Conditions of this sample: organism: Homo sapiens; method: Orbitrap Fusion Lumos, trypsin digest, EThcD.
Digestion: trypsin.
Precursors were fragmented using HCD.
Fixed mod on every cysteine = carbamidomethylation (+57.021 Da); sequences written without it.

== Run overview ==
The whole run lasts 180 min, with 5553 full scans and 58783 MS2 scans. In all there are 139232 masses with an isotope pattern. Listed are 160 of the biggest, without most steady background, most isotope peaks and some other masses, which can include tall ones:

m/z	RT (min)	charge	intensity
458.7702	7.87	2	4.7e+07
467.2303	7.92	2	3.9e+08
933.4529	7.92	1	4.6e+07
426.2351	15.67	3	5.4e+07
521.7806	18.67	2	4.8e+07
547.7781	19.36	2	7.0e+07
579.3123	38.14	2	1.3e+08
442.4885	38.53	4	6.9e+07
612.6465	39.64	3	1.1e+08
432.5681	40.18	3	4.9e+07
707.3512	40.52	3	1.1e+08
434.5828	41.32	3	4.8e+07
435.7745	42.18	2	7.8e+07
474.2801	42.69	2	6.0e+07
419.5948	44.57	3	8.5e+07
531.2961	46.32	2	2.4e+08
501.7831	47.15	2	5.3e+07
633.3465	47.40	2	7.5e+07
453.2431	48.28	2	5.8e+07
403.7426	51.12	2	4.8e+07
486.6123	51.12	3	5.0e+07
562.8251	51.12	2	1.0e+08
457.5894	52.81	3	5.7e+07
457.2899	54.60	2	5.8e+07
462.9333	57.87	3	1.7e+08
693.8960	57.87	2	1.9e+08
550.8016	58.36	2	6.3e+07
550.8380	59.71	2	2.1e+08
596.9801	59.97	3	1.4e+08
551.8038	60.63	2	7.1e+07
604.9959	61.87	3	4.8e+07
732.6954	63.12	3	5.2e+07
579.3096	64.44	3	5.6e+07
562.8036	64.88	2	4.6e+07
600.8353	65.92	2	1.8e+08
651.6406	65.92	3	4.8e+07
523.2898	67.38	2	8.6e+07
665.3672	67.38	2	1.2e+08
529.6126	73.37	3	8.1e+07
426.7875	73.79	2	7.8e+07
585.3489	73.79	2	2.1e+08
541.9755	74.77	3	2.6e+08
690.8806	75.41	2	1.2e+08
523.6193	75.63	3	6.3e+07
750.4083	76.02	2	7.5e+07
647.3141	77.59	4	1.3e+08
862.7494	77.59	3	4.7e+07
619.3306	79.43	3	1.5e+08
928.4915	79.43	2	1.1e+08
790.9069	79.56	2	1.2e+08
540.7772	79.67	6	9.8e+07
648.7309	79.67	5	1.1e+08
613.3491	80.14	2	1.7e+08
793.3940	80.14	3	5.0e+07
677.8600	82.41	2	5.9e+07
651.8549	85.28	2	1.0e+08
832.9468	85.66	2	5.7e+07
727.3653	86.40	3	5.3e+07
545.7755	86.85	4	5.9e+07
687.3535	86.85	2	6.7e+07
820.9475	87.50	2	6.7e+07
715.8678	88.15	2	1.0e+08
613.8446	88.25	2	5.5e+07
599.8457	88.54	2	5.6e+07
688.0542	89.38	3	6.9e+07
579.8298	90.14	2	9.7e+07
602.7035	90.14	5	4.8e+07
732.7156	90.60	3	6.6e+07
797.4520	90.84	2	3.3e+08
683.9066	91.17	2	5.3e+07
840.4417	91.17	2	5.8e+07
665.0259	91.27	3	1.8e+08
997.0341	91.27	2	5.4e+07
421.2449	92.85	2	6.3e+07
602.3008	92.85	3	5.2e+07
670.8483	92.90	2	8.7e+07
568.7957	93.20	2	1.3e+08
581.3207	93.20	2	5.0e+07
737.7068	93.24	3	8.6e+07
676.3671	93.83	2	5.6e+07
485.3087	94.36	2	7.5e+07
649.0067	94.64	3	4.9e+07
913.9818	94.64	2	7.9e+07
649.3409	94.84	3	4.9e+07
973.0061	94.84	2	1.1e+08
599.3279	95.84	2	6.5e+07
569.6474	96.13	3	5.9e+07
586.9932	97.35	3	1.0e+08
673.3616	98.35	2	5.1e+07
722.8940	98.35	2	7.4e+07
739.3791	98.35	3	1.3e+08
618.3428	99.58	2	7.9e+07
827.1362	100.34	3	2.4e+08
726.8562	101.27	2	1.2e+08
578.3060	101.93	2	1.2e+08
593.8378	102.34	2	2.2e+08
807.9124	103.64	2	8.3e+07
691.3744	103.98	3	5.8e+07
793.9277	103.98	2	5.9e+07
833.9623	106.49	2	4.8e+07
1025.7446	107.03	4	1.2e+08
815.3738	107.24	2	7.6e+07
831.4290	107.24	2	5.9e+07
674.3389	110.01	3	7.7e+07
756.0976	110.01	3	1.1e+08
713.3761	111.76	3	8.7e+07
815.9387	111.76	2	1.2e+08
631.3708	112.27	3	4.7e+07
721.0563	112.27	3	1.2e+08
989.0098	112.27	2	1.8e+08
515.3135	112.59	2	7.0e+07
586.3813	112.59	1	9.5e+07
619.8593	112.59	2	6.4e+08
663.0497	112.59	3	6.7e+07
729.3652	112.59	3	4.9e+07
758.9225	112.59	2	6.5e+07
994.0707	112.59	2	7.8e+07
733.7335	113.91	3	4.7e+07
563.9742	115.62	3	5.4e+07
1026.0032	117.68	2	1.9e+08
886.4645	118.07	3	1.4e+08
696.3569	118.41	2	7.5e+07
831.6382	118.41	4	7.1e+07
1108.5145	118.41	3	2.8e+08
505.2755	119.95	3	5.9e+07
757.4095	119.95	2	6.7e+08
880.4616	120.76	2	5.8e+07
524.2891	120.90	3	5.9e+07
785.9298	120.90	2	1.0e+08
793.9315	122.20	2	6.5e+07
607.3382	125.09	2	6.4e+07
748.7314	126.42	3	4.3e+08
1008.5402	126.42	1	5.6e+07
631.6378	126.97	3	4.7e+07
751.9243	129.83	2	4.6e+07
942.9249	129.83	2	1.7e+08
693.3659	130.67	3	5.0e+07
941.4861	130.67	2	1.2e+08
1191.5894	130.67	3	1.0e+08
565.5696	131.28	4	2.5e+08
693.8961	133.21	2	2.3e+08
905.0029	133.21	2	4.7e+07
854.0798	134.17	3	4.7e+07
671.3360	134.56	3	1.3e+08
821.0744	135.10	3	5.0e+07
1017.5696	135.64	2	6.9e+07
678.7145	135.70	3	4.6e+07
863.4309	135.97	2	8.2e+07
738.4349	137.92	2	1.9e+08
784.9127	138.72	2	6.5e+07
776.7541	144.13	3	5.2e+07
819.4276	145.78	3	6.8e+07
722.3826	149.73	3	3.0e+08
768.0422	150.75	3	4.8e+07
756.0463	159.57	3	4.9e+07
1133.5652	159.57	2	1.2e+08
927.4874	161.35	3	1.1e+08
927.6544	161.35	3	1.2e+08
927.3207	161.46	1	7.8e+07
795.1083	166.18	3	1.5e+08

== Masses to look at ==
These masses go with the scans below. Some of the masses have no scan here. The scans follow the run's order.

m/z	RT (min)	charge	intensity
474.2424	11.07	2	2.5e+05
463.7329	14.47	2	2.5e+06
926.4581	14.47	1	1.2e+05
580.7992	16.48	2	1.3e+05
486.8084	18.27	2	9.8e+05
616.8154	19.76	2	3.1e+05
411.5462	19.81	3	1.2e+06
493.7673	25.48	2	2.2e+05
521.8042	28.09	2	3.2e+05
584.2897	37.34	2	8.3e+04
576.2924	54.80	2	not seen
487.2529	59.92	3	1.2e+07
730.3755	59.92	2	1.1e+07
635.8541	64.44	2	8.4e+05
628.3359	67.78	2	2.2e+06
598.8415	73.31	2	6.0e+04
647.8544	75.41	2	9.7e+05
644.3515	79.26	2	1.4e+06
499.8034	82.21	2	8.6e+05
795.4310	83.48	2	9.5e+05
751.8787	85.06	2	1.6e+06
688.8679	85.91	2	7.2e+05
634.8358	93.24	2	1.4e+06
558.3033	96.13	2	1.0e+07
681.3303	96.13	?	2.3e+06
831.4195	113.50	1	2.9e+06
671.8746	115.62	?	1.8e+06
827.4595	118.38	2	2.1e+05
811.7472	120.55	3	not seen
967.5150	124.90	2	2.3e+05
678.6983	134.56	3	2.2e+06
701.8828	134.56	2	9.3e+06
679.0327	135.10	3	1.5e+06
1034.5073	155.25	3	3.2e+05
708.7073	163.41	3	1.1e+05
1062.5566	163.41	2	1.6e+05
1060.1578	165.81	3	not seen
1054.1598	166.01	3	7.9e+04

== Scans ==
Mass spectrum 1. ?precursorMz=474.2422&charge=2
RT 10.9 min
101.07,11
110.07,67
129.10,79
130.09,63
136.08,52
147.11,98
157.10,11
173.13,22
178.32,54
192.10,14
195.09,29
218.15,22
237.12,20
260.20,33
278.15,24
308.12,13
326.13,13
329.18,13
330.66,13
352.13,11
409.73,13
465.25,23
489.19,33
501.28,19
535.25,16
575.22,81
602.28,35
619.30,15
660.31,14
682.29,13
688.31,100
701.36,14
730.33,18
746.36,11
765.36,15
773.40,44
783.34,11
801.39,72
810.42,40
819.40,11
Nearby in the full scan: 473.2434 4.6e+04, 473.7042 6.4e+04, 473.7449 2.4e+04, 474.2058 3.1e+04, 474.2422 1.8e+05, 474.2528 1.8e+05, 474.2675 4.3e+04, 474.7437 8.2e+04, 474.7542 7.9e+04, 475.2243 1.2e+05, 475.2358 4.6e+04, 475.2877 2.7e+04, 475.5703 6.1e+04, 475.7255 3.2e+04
Best candidate: HGMYLQAK
Confidence: 99%
Ions assigned: 147.11 -> y1+, 218.15 -> y2+, 810.42 -> y7+, 195.09 -> b2+, 326.13 -> b3+, 489.19 -> b4+, 602.28 -> b5+, 730.33 -> b6+, 129.10 -> y1-H2O+, 130.09 -> y1-NH3+, 329.18 -> y3-NH3+, 308.12 -> b3-H2O+, 352.13 -> GMY internal, 101.07 -> immonium Q, 110.07 -> immonium H, 136.08 -> immonium Y

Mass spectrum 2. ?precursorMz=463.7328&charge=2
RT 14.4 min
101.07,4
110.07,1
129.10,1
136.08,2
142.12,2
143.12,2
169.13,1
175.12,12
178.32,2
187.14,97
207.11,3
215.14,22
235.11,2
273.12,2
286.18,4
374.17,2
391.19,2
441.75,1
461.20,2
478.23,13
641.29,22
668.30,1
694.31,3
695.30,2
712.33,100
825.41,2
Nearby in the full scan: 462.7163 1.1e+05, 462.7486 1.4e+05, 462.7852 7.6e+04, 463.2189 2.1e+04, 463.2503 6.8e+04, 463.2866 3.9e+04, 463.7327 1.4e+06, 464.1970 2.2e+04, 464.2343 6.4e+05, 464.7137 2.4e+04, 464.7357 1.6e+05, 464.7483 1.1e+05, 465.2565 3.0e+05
Best candidate: TIAYSTDR
Confidence: 99%
Ions assigned: 175.12 -> y1+, 391.19 -> y3+, 478.23 -> y4+, 641.29 -> y5+, 712.33 -> y6+, 825.41 -> y7+, 215.14 -> b2+, 286.18 -> b3+, 273.12 -> y2-NH3+, 374.17 -> y3-NH3+, 461.20 -> y4-NH3+, 694.31 -> y6-H2O+, 695.30 -> y6-NH3+, 187.14 -> a2+, 207.11 -> AY-CO internal, 235.11 -> AY internal, 136.08 -> immonium Y

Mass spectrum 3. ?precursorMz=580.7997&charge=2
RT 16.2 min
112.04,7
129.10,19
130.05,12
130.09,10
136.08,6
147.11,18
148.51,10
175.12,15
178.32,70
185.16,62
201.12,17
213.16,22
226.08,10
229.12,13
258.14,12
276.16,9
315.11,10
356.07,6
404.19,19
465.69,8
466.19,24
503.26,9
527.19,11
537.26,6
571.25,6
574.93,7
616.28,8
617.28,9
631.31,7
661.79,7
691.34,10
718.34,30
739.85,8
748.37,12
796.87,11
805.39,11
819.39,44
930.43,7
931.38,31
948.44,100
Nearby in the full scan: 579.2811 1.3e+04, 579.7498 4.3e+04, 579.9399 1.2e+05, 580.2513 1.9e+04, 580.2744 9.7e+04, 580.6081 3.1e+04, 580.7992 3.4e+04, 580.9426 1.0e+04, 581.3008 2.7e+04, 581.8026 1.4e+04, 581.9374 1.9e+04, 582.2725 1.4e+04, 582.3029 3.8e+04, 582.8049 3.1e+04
Best candidate: LVETSQVNDR
Confidence: 99%
Ions assigned: 175.12 -> y1+, 503.26 -> y4+, 631.31 -> y5+, 718.34 -> y6+, 819.39 -> y7+, 948.44 -> y8+, 213.16 -> b2+, 930.43 -> y8-H2O+, 185.16 -> a2+, 201.12 -> VE-CO internal, 229.12 -> VE internal

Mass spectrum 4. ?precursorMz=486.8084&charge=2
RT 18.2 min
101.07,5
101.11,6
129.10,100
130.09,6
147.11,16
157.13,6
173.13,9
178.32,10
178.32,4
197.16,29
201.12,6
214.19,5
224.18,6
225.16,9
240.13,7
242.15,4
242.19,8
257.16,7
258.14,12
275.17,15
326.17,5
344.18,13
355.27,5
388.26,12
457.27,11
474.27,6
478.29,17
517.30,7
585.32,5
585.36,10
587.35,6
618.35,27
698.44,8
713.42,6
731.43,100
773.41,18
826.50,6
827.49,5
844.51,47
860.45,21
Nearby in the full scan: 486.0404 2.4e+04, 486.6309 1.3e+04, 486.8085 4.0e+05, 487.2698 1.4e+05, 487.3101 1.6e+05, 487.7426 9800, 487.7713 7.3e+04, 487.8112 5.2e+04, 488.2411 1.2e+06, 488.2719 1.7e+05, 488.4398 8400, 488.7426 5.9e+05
Best candidate: KLLTELQK
Confidence: 50%
Alternative assignments: KILTELQK (50%)
Ions assigned under the best match: 147.11 -> y1+, 275.17 -> y2+, 388.26 -> y3+, 517.30 -> y4+, 618.35 -> y5+, 731.43 -> y6+, 844.51 -> y7+, 242.19 -> b2+, 355.27 -> b3+, 585.36 -> b5+, 698.44 -> b6+, 826.50 -> b7+, 129.10 -> y1-H2O+, 130.09 -> y1-NH3+, 257.16 -> y2-H2O+, 258.14 -> y2-NH3+, 713.42 -> y6-H2O+, 827.49 -> y7-NH3+, 224.18 -> b2-H2O+, 225.16 -> b2-NH3+, 101.11 -> a1+, 214.19 -> a2+, 478.29 -> precursor-NH3++, 242.15 -> LQ internal, 326.17 -> LTE-H2O internal, 344.18 -> LTE internal, 457.27 -> LLTE internal, 101.07 -> immonium Q

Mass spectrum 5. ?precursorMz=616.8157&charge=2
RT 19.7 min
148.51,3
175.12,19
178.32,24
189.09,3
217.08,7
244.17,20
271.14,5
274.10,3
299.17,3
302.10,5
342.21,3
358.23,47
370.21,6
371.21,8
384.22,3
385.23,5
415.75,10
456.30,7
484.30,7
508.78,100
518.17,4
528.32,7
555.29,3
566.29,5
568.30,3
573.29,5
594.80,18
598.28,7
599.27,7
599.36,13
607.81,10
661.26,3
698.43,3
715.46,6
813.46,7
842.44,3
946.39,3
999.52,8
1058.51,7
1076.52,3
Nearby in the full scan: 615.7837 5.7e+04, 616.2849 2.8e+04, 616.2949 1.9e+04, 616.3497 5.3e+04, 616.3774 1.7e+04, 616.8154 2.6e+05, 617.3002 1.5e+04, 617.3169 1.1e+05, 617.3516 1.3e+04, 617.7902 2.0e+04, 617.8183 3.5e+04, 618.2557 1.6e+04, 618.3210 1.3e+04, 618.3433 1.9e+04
Best candidate: TDGEDVATLRR
Confidence: 99%
Ions assigned: 175.12 -> y1+, 715.46 -> y6+, 358.23 -> y6++, 415.75 -> y7++, 508.78 -> y9++, 566.29 -> y10++, 217.08 -> b2+, 274.10 -> b3+, 518.17 -> b5+, 1058.51 -> b10+, 528.32 -> y4-NH3+, 599.36 -> y5-NH3+, 698.43 -> y6-NH3+, 813.46 -> y7-NH3+, 999.52 -> y9-NH3+, 189.09 -> a2+, 607.81 -> precursor-H2O++, 302.10 -> DGE internal

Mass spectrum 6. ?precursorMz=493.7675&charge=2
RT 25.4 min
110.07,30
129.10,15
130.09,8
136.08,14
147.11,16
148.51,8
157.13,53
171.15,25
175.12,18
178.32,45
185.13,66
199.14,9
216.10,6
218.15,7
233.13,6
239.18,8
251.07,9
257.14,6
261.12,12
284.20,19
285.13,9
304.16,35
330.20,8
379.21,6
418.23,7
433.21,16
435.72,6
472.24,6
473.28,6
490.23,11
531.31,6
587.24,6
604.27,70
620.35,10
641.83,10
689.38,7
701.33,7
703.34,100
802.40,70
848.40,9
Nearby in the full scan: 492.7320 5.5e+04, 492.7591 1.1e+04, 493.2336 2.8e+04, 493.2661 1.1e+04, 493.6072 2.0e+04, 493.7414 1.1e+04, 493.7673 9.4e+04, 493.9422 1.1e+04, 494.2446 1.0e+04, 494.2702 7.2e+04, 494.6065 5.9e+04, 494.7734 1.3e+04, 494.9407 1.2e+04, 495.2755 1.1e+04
Best candidate: ALVVNADER
Confidence: 99%
Ions assigned: 175.12 -> y1+, 304.16 -> y2+, 490.23 -> y4+, 604.27 -> y5+, 703.34 -> y6+, 802.40 -> y7+, 185.13 -> b2+, 284.20 -> b3+, 587.24 -> y5-NH3+, 157.13 -> a2+, 171.15 -> VV-CO internal, 199.14 -> VV internal

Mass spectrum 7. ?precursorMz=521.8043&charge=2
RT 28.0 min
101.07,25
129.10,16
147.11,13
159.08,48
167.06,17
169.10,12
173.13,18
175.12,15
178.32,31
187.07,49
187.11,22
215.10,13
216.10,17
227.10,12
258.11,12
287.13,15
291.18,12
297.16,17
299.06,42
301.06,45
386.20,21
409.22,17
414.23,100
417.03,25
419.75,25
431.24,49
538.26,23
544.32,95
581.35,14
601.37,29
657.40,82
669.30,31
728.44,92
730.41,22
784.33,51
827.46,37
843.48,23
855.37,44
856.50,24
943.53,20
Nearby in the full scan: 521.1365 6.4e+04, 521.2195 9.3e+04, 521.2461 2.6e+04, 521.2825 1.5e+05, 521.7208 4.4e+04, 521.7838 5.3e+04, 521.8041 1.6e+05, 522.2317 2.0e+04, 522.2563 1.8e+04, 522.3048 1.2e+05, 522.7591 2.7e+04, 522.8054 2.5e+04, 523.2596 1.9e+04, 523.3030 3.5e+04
Best candidate: VSQAIIANAR
Confidence: 99%
Ions assigned: 175.12 -> y1+, 431.24 -> y4+, 544.32 -> y5+, 657.40 -> y6+, 728.44 -> y7+, 856.50 -> y8+, 943.53 -> y9+, 187.11 -> b2+, 386.20 -> b4+, 169.10 -> b2-H2O+, 297.16 -> b3-H2O+, 287.13 -> SQA internal, 101.07 -> immonium Q

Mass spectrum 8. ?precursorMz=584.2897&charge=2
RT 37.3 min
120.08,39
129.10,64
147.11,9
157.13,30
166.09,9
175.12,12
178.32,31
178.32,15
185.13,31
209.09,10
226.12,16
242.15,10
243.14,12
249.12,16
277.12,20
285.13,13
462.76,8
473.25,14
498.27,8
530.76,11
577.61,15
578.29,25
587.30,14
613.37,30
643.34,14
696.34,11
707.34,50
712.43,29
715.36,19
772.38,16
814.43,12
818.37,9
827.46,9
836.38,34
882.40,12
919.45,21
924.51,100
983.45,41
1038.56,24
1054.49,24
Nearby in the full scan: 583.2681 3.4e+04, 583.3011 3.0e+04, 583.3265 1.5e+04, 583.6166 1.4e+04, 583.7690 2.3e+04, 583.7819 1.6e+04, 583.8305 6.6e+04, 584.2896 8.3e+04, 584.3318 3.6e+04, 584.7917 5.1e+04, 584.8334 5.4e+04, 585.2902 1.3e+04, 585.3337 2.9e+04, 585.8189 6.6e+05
Best candidate: IAFEEGQM(ox)VK
Confidence: 99%
Ions assigned: 147.11 -> y1+, 578.29 -> y5+, 707.34 -> y6+, 836.38 -> y7+, 983.45 -> y8+, 1054.49 -> y9+, 185.13 -> b2+, 129.10 -> y1-H2O+, 643.34 -> y6-CH4SO+, 772.38 -> y7-CH4SO+, 818.37 -> y7-H2O+, 919.45 -> y8-CH4SO+, 157.13 -> a2+, 120.08 -> immonium F
Probable co-eluting peptide: KNPDVPELVR, 2+, precursor 583.83. Ions: 175.12 -> y1+, 243.14 -> b2+, 613.37 -> y5+, 712.43 -> y6+, 827.46 -> y7+, 924.51 -> y8+, 1038.56 -> y9+

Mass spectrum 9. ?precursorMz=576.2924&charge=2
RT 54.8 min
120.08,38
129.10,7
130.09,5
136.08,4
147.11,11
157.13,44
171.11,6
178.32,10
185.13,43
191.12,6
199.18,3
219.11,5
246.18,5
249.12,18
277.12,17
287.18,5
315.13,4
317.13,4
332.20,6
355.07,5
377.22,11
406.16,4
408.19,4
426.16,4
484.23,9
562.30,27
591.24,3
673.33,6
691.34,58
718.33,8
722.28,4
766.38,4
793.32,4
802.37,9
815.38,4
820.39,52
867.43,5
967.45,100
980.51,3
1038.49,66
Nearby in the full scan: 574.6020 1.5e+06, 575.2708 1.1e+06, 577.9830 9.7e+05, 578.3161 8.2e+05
Against scan 8, this peptide measures about 15.99 Da lighter. Recurring here: that scan's b2+ and y1+. Shifted by that mass: that scan's y5+ to 562.30, y6+ to 691.34, y7+ to 820.39, y8+ to 967.45, y9+ to 1038.49.
Best candidate: IAFEEGQMVK
Confidence: 99%
Ions assigned: 147.11 -> y1+, 246.18 -> y2+, 377.22 -> y3+, 562.30 -> y5+, 691.34 -> y6+, 820.39 -> y7+, 967.45 -> y8+, 484.23 -> y8++, 1038.49 -> y9+, 185.13 -> b2+, 332.20 -> b3+, 129.10 -> y1-H2O+, 130.09 -> y1-NH3+, 673.33 -> y6-H2O+, 802.37 -> y7-H2O+, 157.13 -> a2+, 191.12 -> AF-CO internal, 219.11 -> AF internal, 249.12 -> FE-CO internal, 277.12 -> FE internal, 315.13 -> EGQ internal, 317.13 -> GQM internal, 406.16 -> FEE internal, 120.08 -> immonium F

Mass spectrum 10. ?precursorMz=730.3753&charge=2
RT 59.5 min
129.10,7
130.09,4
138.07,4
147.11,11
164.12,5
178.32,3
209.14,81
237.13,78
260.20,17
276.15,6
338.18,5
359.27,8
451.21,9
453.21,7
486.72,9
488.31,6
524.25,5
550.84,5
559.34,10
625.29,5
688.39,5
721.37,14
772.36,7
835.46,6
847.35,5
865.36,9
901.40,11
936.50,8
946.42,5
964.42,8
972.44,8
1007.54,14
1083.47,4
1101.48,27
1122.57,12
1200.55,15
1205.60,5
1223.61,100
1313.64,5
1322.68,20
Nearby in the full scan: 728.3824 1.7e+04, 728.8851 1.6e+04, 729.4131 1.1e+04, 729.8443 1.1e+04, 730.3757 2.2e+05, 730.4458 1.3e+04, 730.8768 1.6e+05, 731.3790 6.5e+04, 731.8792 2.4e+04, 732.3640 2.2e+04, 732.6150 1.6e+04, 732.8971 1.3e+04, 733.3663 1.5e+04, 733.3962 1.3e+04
Best candidate: HVTDATFEAEVLK
Confidence: 99%
Ions assigned: 147.11 -> y1+, 260.20 -> y2+, 359.27 -> y3+, 488.31 -> y4+, 559.34 -> y5+, 688.39 -> y6+, 835.46 -> y7+, 936.50 -> y8+, 1007.54 -> y9+, 1122.57 -> y10+, 1223.61 -> y11+, 1322.68 -> y12+, 237.13 -> b2+, 338.18 -> b3+, 453.21 -> b4+, 524.25 -> b5+, 625.29 -> b6+, 772.36 -> b7+, 901.40 -> b8+, 451.21 -> b8++, 972.44 -> b9+, 486.72 -> b9++, 1101.48 -> b10+, 1200.55 -> b11+, 1313.64 -> b12+, 129.10 -> y1-H2O+, 130.09 -> y1-NH3+, 1205.60 -> y11-H2O+, 1083.47 -> b10-H2O+, 209.14 -> a2+, 721.37 -> precursor-H2O++

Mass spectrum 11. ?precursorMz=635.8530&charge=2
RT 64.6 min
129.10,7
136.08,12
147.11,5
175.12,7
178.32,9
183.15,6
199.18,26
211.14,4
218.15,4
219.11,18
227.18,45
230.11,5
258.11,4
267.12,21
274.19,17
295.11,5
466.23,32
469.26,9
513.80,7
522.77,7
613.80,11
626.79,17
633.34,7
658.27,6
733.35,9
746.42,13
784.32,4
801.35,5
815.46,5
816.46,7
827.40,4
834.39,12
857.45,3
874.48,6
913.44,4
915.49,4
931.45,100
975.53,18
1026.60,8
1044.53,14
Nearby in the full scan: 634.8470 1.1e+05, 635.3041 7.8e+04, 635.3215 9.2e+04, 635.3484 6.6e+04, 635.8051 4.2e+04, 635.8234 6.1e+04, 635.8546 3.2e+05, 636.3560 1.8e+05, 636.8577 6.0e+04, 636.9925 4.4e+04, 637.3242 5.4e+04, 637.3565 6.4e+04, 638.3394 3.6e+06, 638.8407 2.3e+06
Best candidate: LIIPTTQDDVR
Confidence: 99%
Ions assigned: 175.12 -> y1+, 274.19 -> y2+, 733.35 -> y6+, 834.39 -> y7+, 931.45 -> y8+, 466.23 -> y8++, 1044.53 -> y9+, 522.77 -> y9++, 227.18 -> b2+, 913.44 -> y8-H2O+, 199.18 -> a2+, 183.15 -> IP-CO internal, 211.14 -> IP internal, 230.11 -> TQ internal, 658.27 -> PTTQDD internal
Probable co-eluting peptide: YMTQLNGMIAK, 2+, precursor 635.32. Ions: 147.11 -> y1+, 218.15 -> y2+, 295.11 -> b2+, 633.34 -> y6+, 746.42 -> y7+, 874.48 -> y8+, 975.53 -> y9+

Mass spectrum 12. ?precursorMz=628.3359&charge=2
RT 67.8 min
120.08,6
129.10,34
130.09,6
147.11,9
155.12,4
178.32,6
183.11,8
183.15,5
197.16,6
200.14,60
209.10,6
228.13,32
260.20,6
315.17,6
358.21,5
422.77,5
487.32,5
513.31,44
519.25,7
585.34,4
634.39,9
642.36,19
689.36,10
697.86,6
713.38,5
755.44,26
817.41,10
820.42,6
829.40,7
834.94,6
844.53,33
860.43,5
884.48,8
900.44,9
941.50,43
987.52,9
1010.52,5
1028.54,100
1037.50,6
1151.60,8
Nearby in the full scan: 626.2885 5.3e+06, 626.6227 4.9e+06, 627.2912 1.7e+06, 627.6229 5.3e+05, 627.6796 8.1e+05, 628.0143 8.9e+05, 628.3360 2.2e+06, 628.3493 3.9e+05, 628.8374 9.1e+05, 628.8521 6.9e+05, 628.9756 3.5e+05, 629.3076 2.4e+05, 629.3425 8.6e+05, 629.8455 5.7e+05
Best candidate: NLSGELEPLAGR
Confidence: 99%
Ions assigned: 513.31 -> y5+, 642.36 -> y6+, 755.44 -> y7+, 884.48 -> y8+, 941.50 -> y9+, 1028.54 -> y10+, 228.13 -> b2+, 315.17 -> b3+, 1010.52 -> y10-H2O+, 200.14 -> a2+

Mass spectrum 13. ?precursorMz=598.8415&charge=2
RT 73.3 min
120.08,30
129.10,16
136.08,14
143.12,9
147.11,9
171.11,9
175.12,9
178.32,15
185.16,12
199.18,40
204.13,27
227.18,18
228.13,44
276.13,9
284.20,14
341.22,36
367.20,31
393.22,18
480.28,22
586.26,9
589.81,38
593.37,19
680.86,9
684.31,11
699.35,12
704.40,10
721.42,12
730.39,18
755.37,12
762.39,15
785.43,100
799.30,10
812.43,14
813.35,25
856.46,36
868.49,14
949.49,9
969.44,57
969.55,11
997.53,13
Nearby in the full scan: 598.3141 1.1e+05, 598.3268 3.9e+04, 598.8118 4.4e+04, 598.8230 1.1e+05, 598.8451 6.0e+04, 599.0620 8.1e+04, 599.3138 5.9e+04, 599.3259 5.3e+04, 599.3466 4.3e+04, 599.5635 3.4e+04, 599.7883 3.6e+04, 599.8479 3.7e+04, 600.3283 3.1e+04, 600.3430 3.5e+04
Best candidate: (carb)-AILAPQQGVTR
Confidence: 35%
Ions assigned: 175.12 -> y1+, 785.43 -> y7+, 393.22 -> y7++, 856.46 -> y8+, 969.55 -> y9+, 228.13 -> b2+, 341.22 -> b3+

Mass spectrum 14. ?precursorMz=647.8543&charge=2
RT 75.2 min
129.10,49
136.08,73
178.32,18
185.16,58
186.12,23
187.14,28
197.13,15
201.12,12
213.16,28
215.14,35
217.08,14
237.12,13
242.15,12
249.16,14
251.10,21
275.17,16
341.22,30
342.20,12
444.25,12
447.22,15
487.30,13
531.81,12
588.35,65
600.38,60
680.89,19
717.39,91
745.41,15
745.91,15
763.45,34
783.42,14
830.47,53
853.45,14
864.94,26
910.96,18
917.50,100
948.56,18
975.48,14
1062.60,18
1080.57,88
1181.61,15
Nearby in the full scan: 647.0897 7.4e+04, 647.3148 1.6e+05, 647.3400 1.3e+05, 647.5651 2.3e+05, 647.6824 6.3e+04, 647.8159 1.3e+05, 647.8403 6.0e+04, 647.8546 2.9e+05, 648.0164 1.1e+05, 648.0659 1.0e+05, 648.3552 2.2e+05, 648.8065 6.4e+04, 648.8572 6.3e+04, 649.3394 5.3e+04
Best candidate: LTYSLETLQAR
Confidence: 99%
Ions assigned: 487.30 -> y4+, 588.35 -> y5+, 717.39 -> y6+, 830.47 -> y7+, 917.50 -> y8+, 1080.57 -> y9+, 1181.61 -> y10+, 215.14 -> b2+, 197.13 -> b2-H2O+, 447.22 -> b4-H2O+, 187.14 -> a2+, 201.12 -> SL internal, 242.15 -> LQ internal, 251.10 -> YS internal, 136.08 -> immonium Y

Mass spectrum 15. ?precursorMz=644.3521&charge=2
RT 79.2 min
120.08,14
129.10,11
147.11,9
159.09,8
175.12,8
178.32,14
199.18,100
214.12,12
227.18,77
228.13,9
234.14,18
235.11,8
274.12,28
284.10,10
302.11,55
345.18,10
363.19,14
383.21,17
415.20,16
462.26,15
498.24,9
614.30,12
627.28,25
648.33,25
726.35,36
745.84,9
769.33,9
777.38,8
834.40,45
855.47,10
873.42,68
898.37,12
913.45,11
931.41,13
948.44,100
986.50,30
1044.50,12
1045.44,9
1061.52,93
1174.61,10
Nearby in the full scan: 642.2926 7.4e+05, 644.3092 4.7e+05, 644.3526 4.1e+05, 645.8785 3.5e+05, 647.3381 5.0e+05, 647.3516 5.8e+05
Best candidate: LLINGEWVESK
Confidence: 99%
Ions assigned: 147.11 -> y1+, 234.14 -> y2+, 363.19 -> y3+, 462.26 -> y4+, 648.33 -> y5+, 777.38 -> y6+, 834.40 -> y7+, 948.44 -> y8+, 1061.52 -> y9+, 1174.61 -> y10+, 227.18 -> b2+, 129.10 -> y1-H2O+, 345.18 -> y3-H2O+, 931.41 -> y8-NH3+, 1044.50 -> y9-NH3+, 199.18 -> a2+, 228.13 -> IN internal, 415.20 -> EWV internal, 159.09 -> immonium W

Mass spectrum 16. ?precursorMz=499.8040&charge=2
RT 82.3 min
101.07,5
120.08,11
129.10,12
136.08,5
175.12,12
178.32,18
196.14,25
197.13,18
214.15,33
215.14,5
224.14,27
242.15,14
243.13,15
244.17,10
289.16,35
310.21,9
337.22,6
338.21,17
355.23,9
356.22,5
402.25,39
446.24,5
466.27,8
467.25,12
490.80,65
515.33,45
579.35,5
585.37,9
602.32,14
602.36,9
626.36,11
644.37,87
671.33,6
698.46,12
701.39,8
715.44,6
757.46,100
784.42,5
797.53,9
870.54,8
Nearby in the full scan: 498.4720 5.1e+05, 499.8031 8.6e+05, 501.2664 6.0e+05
Best candidate: QLIELLGGR
Confidence: 99%
Ions assigned: 175.12 -> y1+, 289.16 -> y3+, 402.25 -> y4+, 515.33 -> y5+, 644.37 -> y6+, 757.46 -> y7+, 870.54 -> y8+, 242.15 -> b2+, 355.23 -> b3+, 626.36 -> y6-H2O+, 224.14 -> b2-H2O+, 337.22 -> b3-H2O+, 338.21 -> b3-NH3+, 466.27 -> b4-H2O+, 467.25 -> b4-NH3+, 579.35 -> b5-H2O+, 101.07 -> a1+, 214.15 -> a2+, 490.80 -> precursor-H2O++, 215.14 -> IE-CO internal, 243.13 -> IE internal, 356.22 -> LIE internal

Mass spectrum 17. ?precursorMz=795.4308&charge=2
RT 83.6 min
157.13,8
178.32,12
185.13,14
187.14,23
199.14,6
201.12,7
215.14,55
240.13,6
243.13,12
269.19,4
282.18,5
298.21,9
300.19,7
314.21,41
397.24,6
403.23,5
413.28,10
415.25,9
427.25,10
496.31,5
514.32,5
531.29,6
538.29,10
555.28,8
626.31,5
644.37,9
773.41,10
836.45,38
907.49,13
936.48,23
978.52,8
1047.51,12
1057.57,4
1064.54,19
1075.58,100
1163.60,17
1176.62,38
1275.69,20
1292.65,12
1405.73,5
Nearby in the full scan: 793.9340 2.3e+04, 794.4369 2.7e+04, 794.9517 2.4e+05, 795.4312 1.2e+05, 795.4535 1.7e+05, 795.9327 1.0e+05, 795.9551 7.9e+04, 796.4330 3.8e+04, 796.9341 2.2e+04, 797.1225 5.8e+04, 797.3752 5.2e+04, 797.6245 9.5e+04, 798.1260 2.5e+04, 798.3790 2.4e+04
Best candidate: ALLEVQYELQQQK
Confidence: 99%
Ions assigned: 403.23 -> y3+, 531.29 -> y4+, 644.37 -> y5+, 773.41 -> y6+, 936.48 -> y7+, 1064.54 -> y8+, 1163.60 -> y9+, 1292.65 -> y10+, 1405.73 -> y11+, 185.13 -> b2+, 298.21 -> b3+, 427.25 -> b4+, 1047.51 -> y8-NH3+, 157.13 -> a2+

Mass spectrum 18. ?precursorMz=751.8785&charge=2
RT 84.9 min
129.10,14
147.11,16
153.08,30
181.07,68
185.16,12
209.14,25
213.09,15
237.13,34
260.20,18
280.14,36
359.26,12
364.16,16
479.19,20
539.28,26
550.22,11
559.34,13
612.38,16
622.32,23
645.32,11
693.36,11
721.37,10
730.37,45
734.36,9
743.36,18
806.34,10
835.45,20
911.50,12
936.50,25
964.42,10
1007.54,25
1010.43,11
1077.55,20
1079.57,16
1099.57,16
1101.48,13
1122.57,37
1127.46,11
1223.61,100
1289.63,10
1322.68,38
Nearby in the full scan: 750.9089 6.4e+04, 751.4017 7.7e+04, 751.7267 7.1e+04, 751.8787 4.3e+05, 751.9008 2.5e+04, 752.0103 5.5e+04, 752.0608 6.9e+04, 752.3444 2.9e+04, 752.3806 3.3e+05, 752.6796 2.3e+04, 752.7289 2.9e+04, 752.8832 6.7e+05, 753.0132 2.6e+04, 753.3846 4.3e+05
Against scan 10, this peptide measures about 43.01 Da heavier. Shared peaks include that scan's y3+, y5+, y7+, y8+, y9+, y10+, y11+ and y12+. Moved by the same mass: scan 10's b2+ to 280.14.
Best candidate: (carb)-HVTDATFEAEVLK
Confidence: 90%
Ions assigned: 147.11 -> y1+, 260.20 -> y2+, 359.26 -> y3+, 559.34 -> y5+, 835.45 -> y7+, 936.50 -> y8+, 1007.54 -> y9+, 1122.57 -> y10+, 1223.61 -> y11+, 1322.68 -> y12+, 181.07 -> b1+, 280.14 -> b2+, 129.10 -> y1-H2O+, 153.08 -> a1+, 743.36 -> precursor-NH3++

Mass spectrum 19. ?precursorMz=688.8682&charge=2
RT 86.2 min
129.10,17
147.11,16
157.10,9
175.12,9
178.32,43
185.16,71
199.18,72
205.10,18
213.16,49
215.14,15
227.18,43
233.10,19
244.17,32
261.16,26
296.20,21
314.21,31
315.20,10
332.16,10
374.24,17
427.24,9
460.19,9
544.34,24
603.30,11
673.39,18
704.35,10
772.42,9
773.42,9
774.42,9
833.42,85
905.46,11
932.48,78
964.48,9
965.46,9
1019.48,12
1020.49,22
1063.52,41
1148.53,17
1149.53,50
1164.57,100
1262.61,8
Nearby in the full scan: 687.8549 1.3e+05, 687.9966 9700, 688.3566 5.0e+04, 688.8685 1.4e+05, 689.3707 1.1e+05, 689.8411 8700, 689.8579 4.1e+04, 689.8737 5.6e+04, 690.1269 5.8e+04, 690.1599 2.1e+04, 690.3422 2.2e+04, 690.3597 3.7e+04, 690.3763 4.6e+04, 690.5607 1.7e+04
Best candidate: VLTMVCEGLLNK
Confidence: 99%
Ions assigned: 147.11 -> y1+, 261.16 -> y2+, 374.24 -> y3+, 544.34 -> y5+, 673.39 -> y6+, 833.42 -> y7+, 932.48 -> y8+, 1063.52 -> y9+, 1164.57 -> y10+, 213.16 -> b2+, 314.21 -> b3+, 704.35 -> b6+, 129.10 -> y1-H2O+, 296.20 -> b3-H2O+, 427.24 -> b4-H2O+, 185.16 -> a2+, 199.18 -> LL-CO internal, 205.10 -> TM-CO internal, 215.14 -> LT internal, 227.18 -> LL internal, 233.10 -> TM internal, 332.16 -> TMV internal, 460.19 -> CEGL internal

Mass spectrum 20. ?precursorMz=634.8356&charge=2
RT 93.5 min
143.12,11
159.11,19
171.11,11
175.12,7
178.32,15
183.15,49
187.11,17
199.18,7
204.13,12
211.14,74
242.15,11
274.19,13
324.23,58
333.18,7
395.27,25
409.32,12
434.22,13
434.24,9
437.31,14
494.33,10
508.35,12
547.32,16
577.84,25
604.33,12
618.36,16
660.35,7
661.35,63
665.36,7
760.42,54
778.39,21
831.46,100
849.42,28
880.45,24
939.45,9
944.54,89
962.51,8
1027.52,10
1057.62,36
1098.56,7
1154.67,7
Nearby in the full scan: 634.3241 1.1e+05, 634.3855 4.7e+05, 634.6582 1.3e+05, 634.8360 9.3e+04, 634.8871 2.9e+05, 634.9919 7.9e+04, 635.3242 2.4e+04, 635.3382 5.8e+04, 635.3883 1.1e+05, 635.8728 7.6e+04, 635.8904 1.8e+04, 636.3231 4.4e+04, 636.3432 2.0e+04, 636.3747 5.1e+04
Best candidate: GLAFSQIYDVR
Confidence: 90%
Ions assigned: 175.12 -> y1+, 274.19 -> y2+, 665.36 -> y5+, 1027.52 -> y8+, 1098.56 -> y9+, 171.11 -> b2+, 242.15 -> b3+, 880.45 -> b8+, 143.12 -> a2+
Probable co-eluting peptide: LPIIAVGGITEGK, 2+, precursor 634.39. Ions: 204.13 -> y2+, 211.14 -> b2+, 324.23 -> b3+, 333.18 -> y3+, 434.22 -> y4+, 437.31 -> b4+, 508.35 -> b5+, 604.33 -> y6+, 661.35 -> y7+, 760.42 -> y8+, 831.46 -> y9+, 944.54 -> y10+, 1057.62 -> y11+, 1154.67 -> y12+

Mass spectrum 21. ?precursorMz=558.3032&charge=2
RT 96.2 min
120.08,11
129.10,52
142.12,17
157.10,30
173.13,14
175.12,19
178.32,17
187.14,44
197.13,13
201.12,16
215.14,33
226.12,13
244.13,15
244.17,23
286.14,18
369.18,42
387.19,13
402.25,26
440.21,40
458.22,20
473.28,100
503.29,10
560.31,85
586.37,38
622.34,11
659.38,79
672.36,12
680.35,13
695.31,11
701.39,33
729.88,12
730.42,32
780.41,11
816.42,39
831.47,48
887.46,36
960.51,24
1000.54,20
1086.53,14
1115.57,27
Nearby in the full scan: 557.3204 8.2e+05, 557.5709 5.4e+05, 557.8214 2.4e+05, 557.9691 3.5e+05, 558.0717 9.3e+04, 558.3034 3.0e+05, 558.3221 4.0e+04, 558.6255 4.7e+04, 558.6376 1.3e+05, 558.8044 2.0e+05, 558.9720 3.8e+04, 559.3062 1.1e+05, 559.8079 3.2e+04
Best candidate: NLADDIANIR with an M+1 precursor
Confidence: 90%
Ions assigned: 175.12 -> y1+, 402.25 -> y3+, 473.28 -> y4+, 586.37 -> y5+, 701.39 -> y6+, 816.42 -> y7+, 887.46 -> y8+, 1000.54 -> y9+

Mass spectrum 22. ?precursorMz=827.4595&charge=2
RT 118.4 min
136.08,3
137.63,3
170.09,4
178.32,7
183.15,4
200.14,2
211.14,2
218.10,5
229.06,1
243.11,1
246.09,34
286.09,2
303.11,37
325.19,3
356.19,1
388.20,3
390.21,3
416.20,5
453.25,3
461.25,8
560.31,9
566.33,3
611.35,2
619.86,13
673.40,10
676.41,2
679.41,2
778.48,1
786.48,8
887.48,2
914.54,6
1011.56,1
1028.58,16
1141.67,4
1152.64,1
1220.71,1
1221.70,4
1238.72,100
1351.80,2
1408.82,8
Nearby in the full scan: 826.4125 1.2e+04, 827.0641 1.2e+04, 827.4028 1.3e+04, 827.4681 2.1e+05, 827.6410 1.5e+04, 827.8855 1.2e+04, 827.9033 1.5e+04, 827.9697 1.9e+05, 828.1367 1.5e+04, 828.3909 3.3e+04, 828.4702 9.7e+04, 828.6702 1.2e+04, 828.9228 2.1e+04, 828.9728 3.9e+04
Best candidate: NMGLPINQLIVATNR
Confidence: 99%
Ions assigned: 390.21 -> y3+, 461.25 -> y4+, 560.31 -> y5+, 673.40 -> y6+, 786.48 -> y7+, 914.54 -> y8+, 1028.58 -> y9+, 1141.67 -> y10+, 1238.72 -> y11+, 619.86 -> y11++, 1351.80 -> y12+, 676.41 -> y12++, 1408.82 -> y13+, 246.09 -> b2+, 303.11 -> b3+, 416.20 -> b4+, 1011.56 -> y9-NH3+, 1220.71 -> y11-H2O+, 1221.70 -> y11-NH3+, 611.35 -> y11-NH3++, 229.06 -> b2-NH3+, 286.09 -> b3-NH3+, 218.10 -> a2+, 388.20 -> a4+, 183.15 -> LP-CO internal, 211.14 -> LP internal, 243.11 -> NQ internal, 325.19 -> PIN internal, 356.19 -> INQ internal, 453.25 -> PINQ internal, 566.33 -> PINQL internal, 679.41 -> PINQLI internal

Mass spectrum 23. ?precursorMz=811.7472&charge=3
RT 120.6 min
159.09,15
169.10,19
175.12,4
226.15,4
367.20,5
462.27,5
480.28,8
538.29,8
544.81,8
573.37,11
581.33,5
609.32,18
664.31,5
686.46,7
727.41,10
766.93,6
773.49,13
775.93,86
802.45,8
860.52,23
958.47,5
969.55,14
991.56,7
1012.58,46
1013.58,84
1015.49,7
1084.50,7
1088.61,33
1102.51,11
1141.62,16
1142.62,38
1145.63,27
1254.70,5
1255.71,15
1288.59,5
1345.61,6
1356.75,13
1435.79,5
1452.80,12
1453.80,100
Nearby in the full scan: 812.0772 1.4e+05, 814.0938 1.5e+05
Best candidate: SGDAPKPYAAGSWGPMSSIALITR
Confidence: 90%
Ions assigned: 175.12 -> y1+, 573.37 -> y5+, 686.46 -> y6+, 773.49 -> y7+, 860.52 -> y8+, 991.56 -> y9+, 1088.61 -> y10+, 544.81 -> y10++, 1145.63 -> y11+, 958.47 -> b10+, 1015.49 -> b11+, 1102.51 -> b12+, 1288.59 -> b13+, 1345.61 -> b14+, 1084.50 -> b12-H2O+, 664.31 -> b14-H2O++, 159.09 -> immonium W

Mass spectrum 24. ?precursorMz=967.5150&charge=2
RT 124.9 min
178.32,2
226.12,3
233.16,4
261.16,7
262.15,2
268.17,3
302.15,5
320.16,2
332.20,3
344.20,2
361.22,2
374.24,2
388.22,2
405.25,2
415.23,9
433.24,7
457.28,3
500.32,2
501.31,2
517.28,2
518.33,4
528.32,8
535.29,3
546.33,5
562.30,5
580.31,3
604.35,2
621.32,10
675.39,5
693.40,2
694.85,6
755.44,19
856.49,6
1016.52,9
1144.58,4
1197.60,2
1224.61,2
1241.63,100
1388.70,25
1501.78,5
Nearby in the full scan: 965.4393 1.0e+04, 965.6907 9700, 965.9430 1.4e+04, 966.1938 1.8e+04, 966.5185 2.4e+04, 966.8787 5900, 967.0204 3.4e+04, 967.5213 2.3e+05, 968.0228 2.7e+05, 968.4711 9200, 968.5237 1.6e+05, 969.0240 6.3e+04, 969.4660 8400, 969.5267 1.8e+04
Best candidate: LFATLFPQCTPPTVVSR
Confidence: 99%
Ions assigned: 262.15 -> y2+, 361.22 -> y3+, 755.44 -> y7+, 856.49 -> y8+, 1016.52 -> y9+, 1144.58 -> y10+, 1241.63 -> y11+, 621.32 -> y11++, 1388.70 -> y12+, 694.85 -> y12++, 1501.78 -> y13+, 261.16 -> b2+, 332.20 -> b3+, 433.24 -> b4+, 546.33 -> b5+, 693.40 -> b6+, 344.20 -> y3-NH3+, 1224.61 -> y11-NH3+, 415.23 -> b4-H2O+, 528.32 -> b5-H2O+, 675.39 -> b6-H2O+, 233.16 -> a2+, 405.25 -> a4+, 518.33 -> a5+, 226.12 -> PQ internal, 302.15 -> FAT-H2O internal, 320.16 -> FAT internal

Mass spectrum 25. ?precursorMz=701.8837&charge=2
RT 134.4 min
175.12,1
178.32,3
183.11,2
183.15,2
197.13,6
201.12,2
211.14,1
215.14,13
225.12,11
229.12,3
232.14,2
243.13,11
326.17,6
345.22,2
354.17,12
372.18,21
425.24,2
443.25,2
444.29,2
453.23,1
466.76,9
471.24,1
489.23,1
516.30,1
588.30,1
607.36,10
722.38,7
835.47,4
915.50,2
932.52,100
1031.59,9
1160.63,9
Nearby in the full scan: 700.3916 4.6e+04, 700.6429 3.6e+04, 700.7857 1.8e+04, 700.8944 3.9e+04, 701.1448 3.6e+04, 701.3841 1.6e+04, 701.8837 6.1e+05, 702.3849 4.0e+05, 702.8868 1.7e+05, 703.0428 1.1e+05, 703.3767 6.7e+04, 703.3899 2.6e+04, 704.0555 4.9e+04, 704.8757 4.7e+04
Best candidate: ELEVPLDYVLGR
Confidence: 99%
Ions assigned: 175.12 -> y1+, 232.14 -> y2+, 345.22 -> y3+, 444.29 -> y4+, 607.36 -> y5+, 722.38 -> y6+, 835.47 -> y7+, 932.52 -> y8+, 466.76 -> y8++, 1031.59 -> y9+, 516.30 -> y9++, 1160.63 -> y10+, 243.13 -> b2+, 372.18 -> b3+, 471.24 -> b4+, 915.50 -> y8-NH3+, 225.12 -> b2-H2O+, 354.17 -> b3-H2O+, 453.23 -> b4-H2O+, 215.14 -> a2+, 443.25 -> a4+, 183.15 -> PL-CO internal, 197.13 -> VP internal, 201.12 -> EV-CO internal, 211.14 -> PL internal, 229.12 -> EV internal, 326.17 -> EVP internal, 425.24 -> VPLD internal, 489.23 -> PLDY internal, 588.30 -> PLDYV internal

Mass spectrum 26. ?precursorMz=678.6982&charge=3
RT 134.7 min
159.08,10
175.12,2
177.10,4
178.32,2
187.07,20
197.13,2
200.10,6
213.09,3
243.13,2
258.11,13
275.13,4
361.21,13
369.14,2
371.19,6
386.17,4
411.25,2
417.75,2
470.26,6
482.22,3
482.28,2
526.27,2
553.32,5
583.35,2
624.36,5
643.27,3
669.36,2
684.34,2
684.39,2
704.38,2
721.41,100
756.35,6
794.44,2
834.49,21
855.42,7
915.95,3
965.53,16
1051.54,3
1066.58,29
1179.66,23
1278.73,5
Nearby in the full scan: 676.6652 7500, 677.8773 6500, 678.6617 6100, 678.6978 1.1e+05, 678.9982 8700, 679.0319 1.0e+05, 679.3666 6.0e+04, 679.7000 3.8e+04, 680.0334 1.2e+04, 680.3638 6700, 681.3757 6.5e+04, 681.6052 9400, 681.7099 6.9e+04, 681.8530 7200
Best candidate: DAAQGAELVITMLPAAAHVR
Confidence: 75%
Alternative assignments: DAAQGAELVLTMLPAAAHVR (25%)
Ions assigned under the best match: 175.12 -> y1+, 411.25 -> y3+, 482.28 -> y4+, 553.32 -> y5+, 624.36 -> y6+, 721.41 -> y7+, 361.21 -> y7++, 834.49 -> y8+, 417.75 -> y8++, 965.53 -> y9+, 1066.58 -> y10+, 1179.66 -> y11+, 1278.73 -> y12+, 187.07 -> b2+, 258.11 -> b3+, 386.17 -> b4+, 643.27 -> b7+, 756.35 -> b8+, 855.42 -> b9+, 704.38 -> y7-NH3+, 369.14 -> b4-NH3+, 1051.54 -> b11-H2O+, 159.08 -> a2+, 200.10 -> AQ internal, 243.13 -> EL internal, 371.19 -> GAEL internal

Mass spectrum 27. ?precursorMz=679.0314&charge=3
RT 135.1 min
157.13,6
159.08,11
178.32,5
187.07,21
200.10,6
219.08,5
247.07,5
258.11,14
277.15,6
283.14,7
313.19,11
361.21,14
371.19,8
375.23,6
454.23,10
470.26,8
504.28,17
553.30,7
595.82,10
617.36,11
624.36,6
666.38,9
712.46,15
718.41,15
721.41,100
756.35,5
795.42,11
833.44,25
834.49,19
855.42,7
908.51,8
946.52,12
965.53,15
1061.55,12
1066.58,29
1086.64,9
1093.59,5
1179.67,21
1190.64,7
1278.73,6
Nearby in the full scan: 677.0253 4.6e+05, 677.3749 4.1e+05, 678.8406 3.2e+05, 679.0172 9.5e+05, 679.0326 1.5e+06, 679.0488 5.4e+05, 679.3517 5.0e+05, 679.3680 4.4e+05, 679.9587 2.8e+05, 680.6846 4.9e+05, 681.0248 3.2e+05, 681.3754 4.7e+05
Best candidate: DAAQGAELVITMLPAAAHVR with an M+1 precursor
Confidence: 85%
Ions assigned: 624.36 -> y6+, 721.41 -> y7+, 361.21 -> y7++, 834.49 -> y8+, 965.53 -> y9+, 1066.58 -> y10+, 1179.67 -> y11+, 1278.73 -> y12+, 187.07 -> b2+, 258.11 -> b3+, 756.35 -> b8+, 855.42 -> b9+, 159.08 -> a2+, 200.10 -> AQ internal, 371.19 -> GAEL internal

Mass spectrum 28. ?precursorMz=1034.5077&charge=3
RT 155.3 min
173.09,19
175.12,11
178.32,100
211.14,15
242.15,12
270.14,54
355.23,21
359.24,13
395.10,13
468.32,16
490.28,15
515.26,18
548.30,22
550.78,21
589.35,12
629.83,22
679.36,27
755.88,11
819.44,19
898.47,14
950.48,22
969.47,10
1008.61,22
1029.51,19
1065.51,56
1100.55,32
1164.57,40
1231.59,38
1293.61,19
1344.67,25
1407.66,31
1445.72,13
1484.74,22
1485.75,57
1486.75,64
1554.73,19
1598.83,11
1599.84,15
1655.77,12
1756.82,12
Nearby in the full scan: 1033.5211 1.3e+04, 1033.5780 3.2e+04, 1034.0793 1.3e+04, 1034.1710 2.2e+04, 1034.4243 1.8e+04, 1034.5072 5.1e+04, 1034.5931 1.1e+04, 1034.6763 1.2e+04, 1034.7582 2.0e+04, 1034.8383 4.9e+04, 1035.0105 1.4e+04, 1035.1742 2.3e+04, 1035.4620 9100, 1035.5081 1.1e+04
Best candidate: none found

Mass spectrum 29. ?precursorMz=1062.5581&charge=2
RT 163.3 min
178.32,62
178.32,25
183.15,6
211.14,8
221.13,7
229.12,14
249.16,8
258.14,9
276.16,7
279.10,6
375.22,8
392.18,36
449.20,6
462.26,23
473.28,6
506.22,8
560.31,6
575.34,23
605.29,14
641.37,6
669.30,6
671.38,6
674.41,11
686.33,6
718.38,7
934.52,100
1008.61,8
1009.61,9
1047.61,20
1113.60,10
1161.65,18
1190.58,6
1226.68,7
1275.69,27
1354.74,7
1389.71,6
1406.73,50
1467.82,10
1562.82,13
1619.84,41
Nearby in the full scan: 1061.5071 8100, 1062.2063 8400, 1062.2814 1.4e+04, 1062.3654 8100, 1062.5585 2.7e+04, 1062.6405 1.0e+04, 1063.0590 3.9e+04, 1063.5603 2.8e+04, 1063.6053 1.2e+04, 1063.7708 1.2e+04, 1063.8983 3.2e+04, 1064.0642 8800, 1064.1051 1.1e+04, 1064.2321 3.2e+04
Best candidate: IDYLGGVMNNLPYVLSVEK
Confidence: 99%
Ions assigned: 276.16 -> y2+, 375.22 -> y3+, 462.26 -> y4+, 575.34 -> y5+, 674.41 -> y6+, 934.52 -> y8+, 1047.61 -> y9+, 1161.65 -> y10+, 1275.69 -> y11+, 1406.73 -> y12+, 1562.82 -> y14+, 1619.84 -> y15+, 229.12 -> b2+, 392.18 -> b3+, 718.38 -> b7+, 1190.58 -> b11+, 258.14 -> y2-H2O+, 1389.71 -> y12-NH3+, 183.15 -> LP-CO internal, 211.14 -> LP internal, 279.10 -> DY internal, 449.20 -> DYLG internal, 473.28 -> LPYV internal, 560.31 -> PYVLS internal

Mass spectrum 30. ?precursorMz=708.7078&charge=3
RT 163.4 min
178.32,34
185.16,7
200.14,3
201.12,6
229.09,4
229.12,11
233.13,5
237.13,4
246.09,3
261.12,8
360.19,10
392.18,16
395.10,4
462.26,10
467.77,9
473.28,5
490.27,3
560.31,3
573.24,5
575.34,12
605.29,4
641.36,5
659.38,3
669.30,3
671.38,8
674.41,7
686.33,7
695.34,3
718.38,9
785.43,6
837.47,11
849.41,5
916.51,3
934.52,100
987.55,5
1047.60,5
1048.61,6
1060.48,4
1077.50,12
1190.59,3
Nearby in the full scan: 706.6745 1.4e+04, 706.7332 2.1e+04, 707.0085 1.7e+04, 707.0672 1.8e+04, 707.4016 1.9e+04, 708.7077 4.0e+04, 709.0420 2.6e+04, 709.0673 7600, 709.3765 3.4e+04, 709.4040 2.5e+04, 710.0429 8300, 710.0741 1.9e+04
Same neutral mass as scan 29, at another charge and at about the same time. The peaks in common include scan 29's b3+, b7+, b11+, y4+, y5+, y6+, y8+ and y9+.
Best candidate: IDYLGGVMNNLPYVLSVEK
Confidence: 99%
Ions assigned: 462.26 -> y4+, 575.34 -> y5+, 674.41 -> y6+, 837.47 -> y7+, 934.52 -> y8+, 467.77 -> y8++, 1047.60 -> y9+, 229.12 -> b2+, 392.18 -> b3+, 718.38 -> b7+, 849.41 -> b8+, 1077.50 -> b10+, 1190.59 -> b11+, 916.51 -> y8-H2O+, 1060.48 -> b10-NH3+, 201.12 -> a2+, 229.09 -> NN internal, 233.13 -> PY-CO internal, 246.09 -> MN internal, 261.12 -> PY internal, 360.19 -> PYV internal, 473.28 -> LPYV internal, 560.31 -> PYVLS internal, 659.38 -> PYVLSV internal, 1048.61 -> y9+ M+1

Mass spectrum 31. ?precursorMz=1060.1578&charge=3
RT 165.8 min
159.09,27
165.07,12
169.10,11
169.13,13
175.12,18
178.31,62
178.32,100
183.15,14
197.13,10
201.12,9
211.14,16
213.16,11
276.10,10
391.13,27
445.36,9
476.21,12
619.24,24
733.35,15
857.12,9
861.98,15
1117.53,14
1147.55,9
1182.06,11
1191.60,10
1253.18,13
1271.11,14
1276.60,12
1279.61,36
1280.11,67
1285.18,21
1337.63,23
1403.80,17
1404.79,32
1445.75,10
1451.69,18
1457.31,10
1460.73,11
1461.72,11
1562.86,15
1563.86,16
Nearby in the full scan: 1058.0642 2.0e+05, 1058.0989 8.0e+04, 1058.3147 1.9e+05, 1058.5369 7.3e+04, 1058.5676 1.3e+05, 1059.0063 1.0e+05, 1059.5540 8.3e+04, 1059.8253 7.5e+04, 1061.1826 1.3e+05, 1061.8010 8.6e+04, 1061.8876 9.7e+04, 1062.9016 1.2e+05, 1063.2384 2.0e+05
Best candidate: M(ox)QDLDPVETQ(deam)EWLDALESVLDKEGEDR with an M+1 precursor
Confidence: 80%
Alternative assignments: M(ox)QDLDPVETQEWLDALESVLDKEGEDR with an M+2 precursor (10%)
Ions assigned under the best match: 175.12 -> y1+, 476.21 -> y4+, 733.35 -> y6+, 1147.55 -> y10+, 1276.60 -> y11+, 1460.73 -> y13+, 1117.53 -> y19++, 1182.06 -> y20++, 1280.11 -> y22++, 1337.63 -> y23++, 1451.69 -> y25++, 276.10 -> b2+, 391.13 -> b3+, 619.24 -> b5+, 1271.11 -> y22-H2O++, 159.09 -> immonium W, 1461.72 -> y13+ M+1

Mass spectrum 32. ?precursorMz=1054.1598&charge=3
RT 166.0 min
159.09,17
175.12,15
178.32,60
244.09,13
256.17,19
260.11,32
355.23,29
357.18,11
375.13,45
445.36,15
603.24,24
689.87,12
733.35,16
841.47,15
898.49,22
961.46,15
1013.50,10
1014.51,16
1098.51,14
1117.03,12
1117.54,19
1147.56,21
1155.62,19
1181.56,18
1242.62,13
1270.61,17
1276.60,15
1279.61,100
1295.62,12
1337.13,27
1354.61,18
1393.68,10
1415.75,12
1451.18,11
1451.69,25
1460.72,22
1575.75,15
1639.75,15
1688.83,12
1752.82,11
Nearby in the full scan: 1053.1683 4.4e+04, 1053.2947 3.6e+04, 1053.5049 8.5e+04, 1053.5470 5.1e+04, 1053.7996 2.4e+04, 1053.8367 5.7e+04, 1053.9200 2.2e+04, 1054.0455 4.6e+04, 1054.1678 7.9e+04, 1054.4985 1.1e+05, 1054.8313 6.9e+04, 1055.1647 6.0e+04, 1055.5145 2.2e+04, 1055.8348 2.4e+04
Best candidate: MQDLDPVETQEWLDALESVLDKEGEDR
Confidence: 99%
Ions assigned: 175.12 -> y1+, 733.35 -> y6+, 961.46 -> y8+, 1147.56 -> y10+, 1276.60 -> y11+, 1460.72 -> y13+, 1575.75 -> y14+, 1688.83 -> y15+, 1117.03 -> y19++, 1181.56 -> y20++, 1279.61 -> y22++, 1337.13 -> y23++, 1393.68 -> y24++, 1451.18 -> y25++, 260.11 -> b2+, 375.13 -> b3+, 603.24 -> b5+, 1270.61 -> y22-H2O++, 244.09 -> QD internal, 357.18 -> QDL internal, 159.09 -> immonium W, 1117.54 -> y19++ M+1, 1451.69 -> y25++ M+1

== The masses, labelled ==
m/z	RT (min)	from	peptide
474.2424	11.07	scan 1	HGMYLQAK
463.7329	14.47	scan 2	TIAYSTDR
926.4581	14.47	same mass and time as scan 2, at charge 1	TIAYSTDR
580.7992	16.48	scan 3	LVETSQVNDR
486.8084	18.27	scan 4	KLLTELQK (I or L uncertain)
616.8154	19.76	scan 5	TDGEDVATLRR
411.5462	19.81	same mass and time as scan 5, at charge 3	TDGEDVATLRR
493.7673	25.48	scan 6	ALVVNADER
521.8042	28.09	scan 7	VSQAIIANAR
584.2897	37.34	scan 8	IAFEEGQM(ox)VK
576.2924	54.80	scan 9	IAFEEGQMVK
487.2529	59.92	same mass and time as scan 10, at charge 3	HVTDATFEAEVLK
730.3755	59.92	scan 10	HVTDATFEAEVLK
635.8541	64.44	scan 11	LIIPTTQDDVR
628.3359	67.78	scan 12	NLSGELEPLAGR
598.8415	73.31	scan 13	(carb)-AILAPQQGVTR (only a guess)
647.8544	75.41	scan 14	LTYSLETLQAR
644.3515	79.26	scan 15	LLINGEWVESK
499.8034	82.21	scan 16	QLIELLGGR
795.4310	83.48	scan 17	ALLEVQYELQQQK
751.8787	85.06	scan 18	(carb)-HVTDATFEAEVLK
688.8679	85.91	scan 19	VLTMVCEGLLNK
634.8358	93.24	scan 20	GLAFSQIYDVR
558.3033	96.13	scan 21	NLADDIANIR with an M+1 precursor
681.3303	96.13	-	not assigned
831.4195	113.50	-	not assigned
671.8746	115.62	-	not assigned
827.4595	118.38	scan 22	NMGLPINQLIVATNR
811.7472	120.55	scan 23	SGDAPKPYAAGSWGPMSSIALITR
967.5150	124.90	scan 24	LFATLFPQCTPPTVVSR
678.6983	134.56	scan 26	DAAQGAELVITMLPAAAHVR (I or L uncertain)
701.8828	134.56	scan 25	ELEVPLDYVLGR
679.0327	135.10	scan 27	DAAQGAELVITMLPAAAHVR with an M+1 precursor
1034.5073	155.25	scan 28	not assigned
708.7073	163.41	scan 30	IDYLGGVMNNLPYVLSVEK
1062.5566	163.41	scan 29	IDYLGGVMNNLPYVLSVEK
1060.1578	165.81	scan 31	M(ox)QDLDPVETQ(deam)EWLDALESVLDKEGEDR with an M+1 precursor (uncertain)
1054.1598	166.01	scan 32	MQDLDPVETQEWLDALESVLDKEGEDR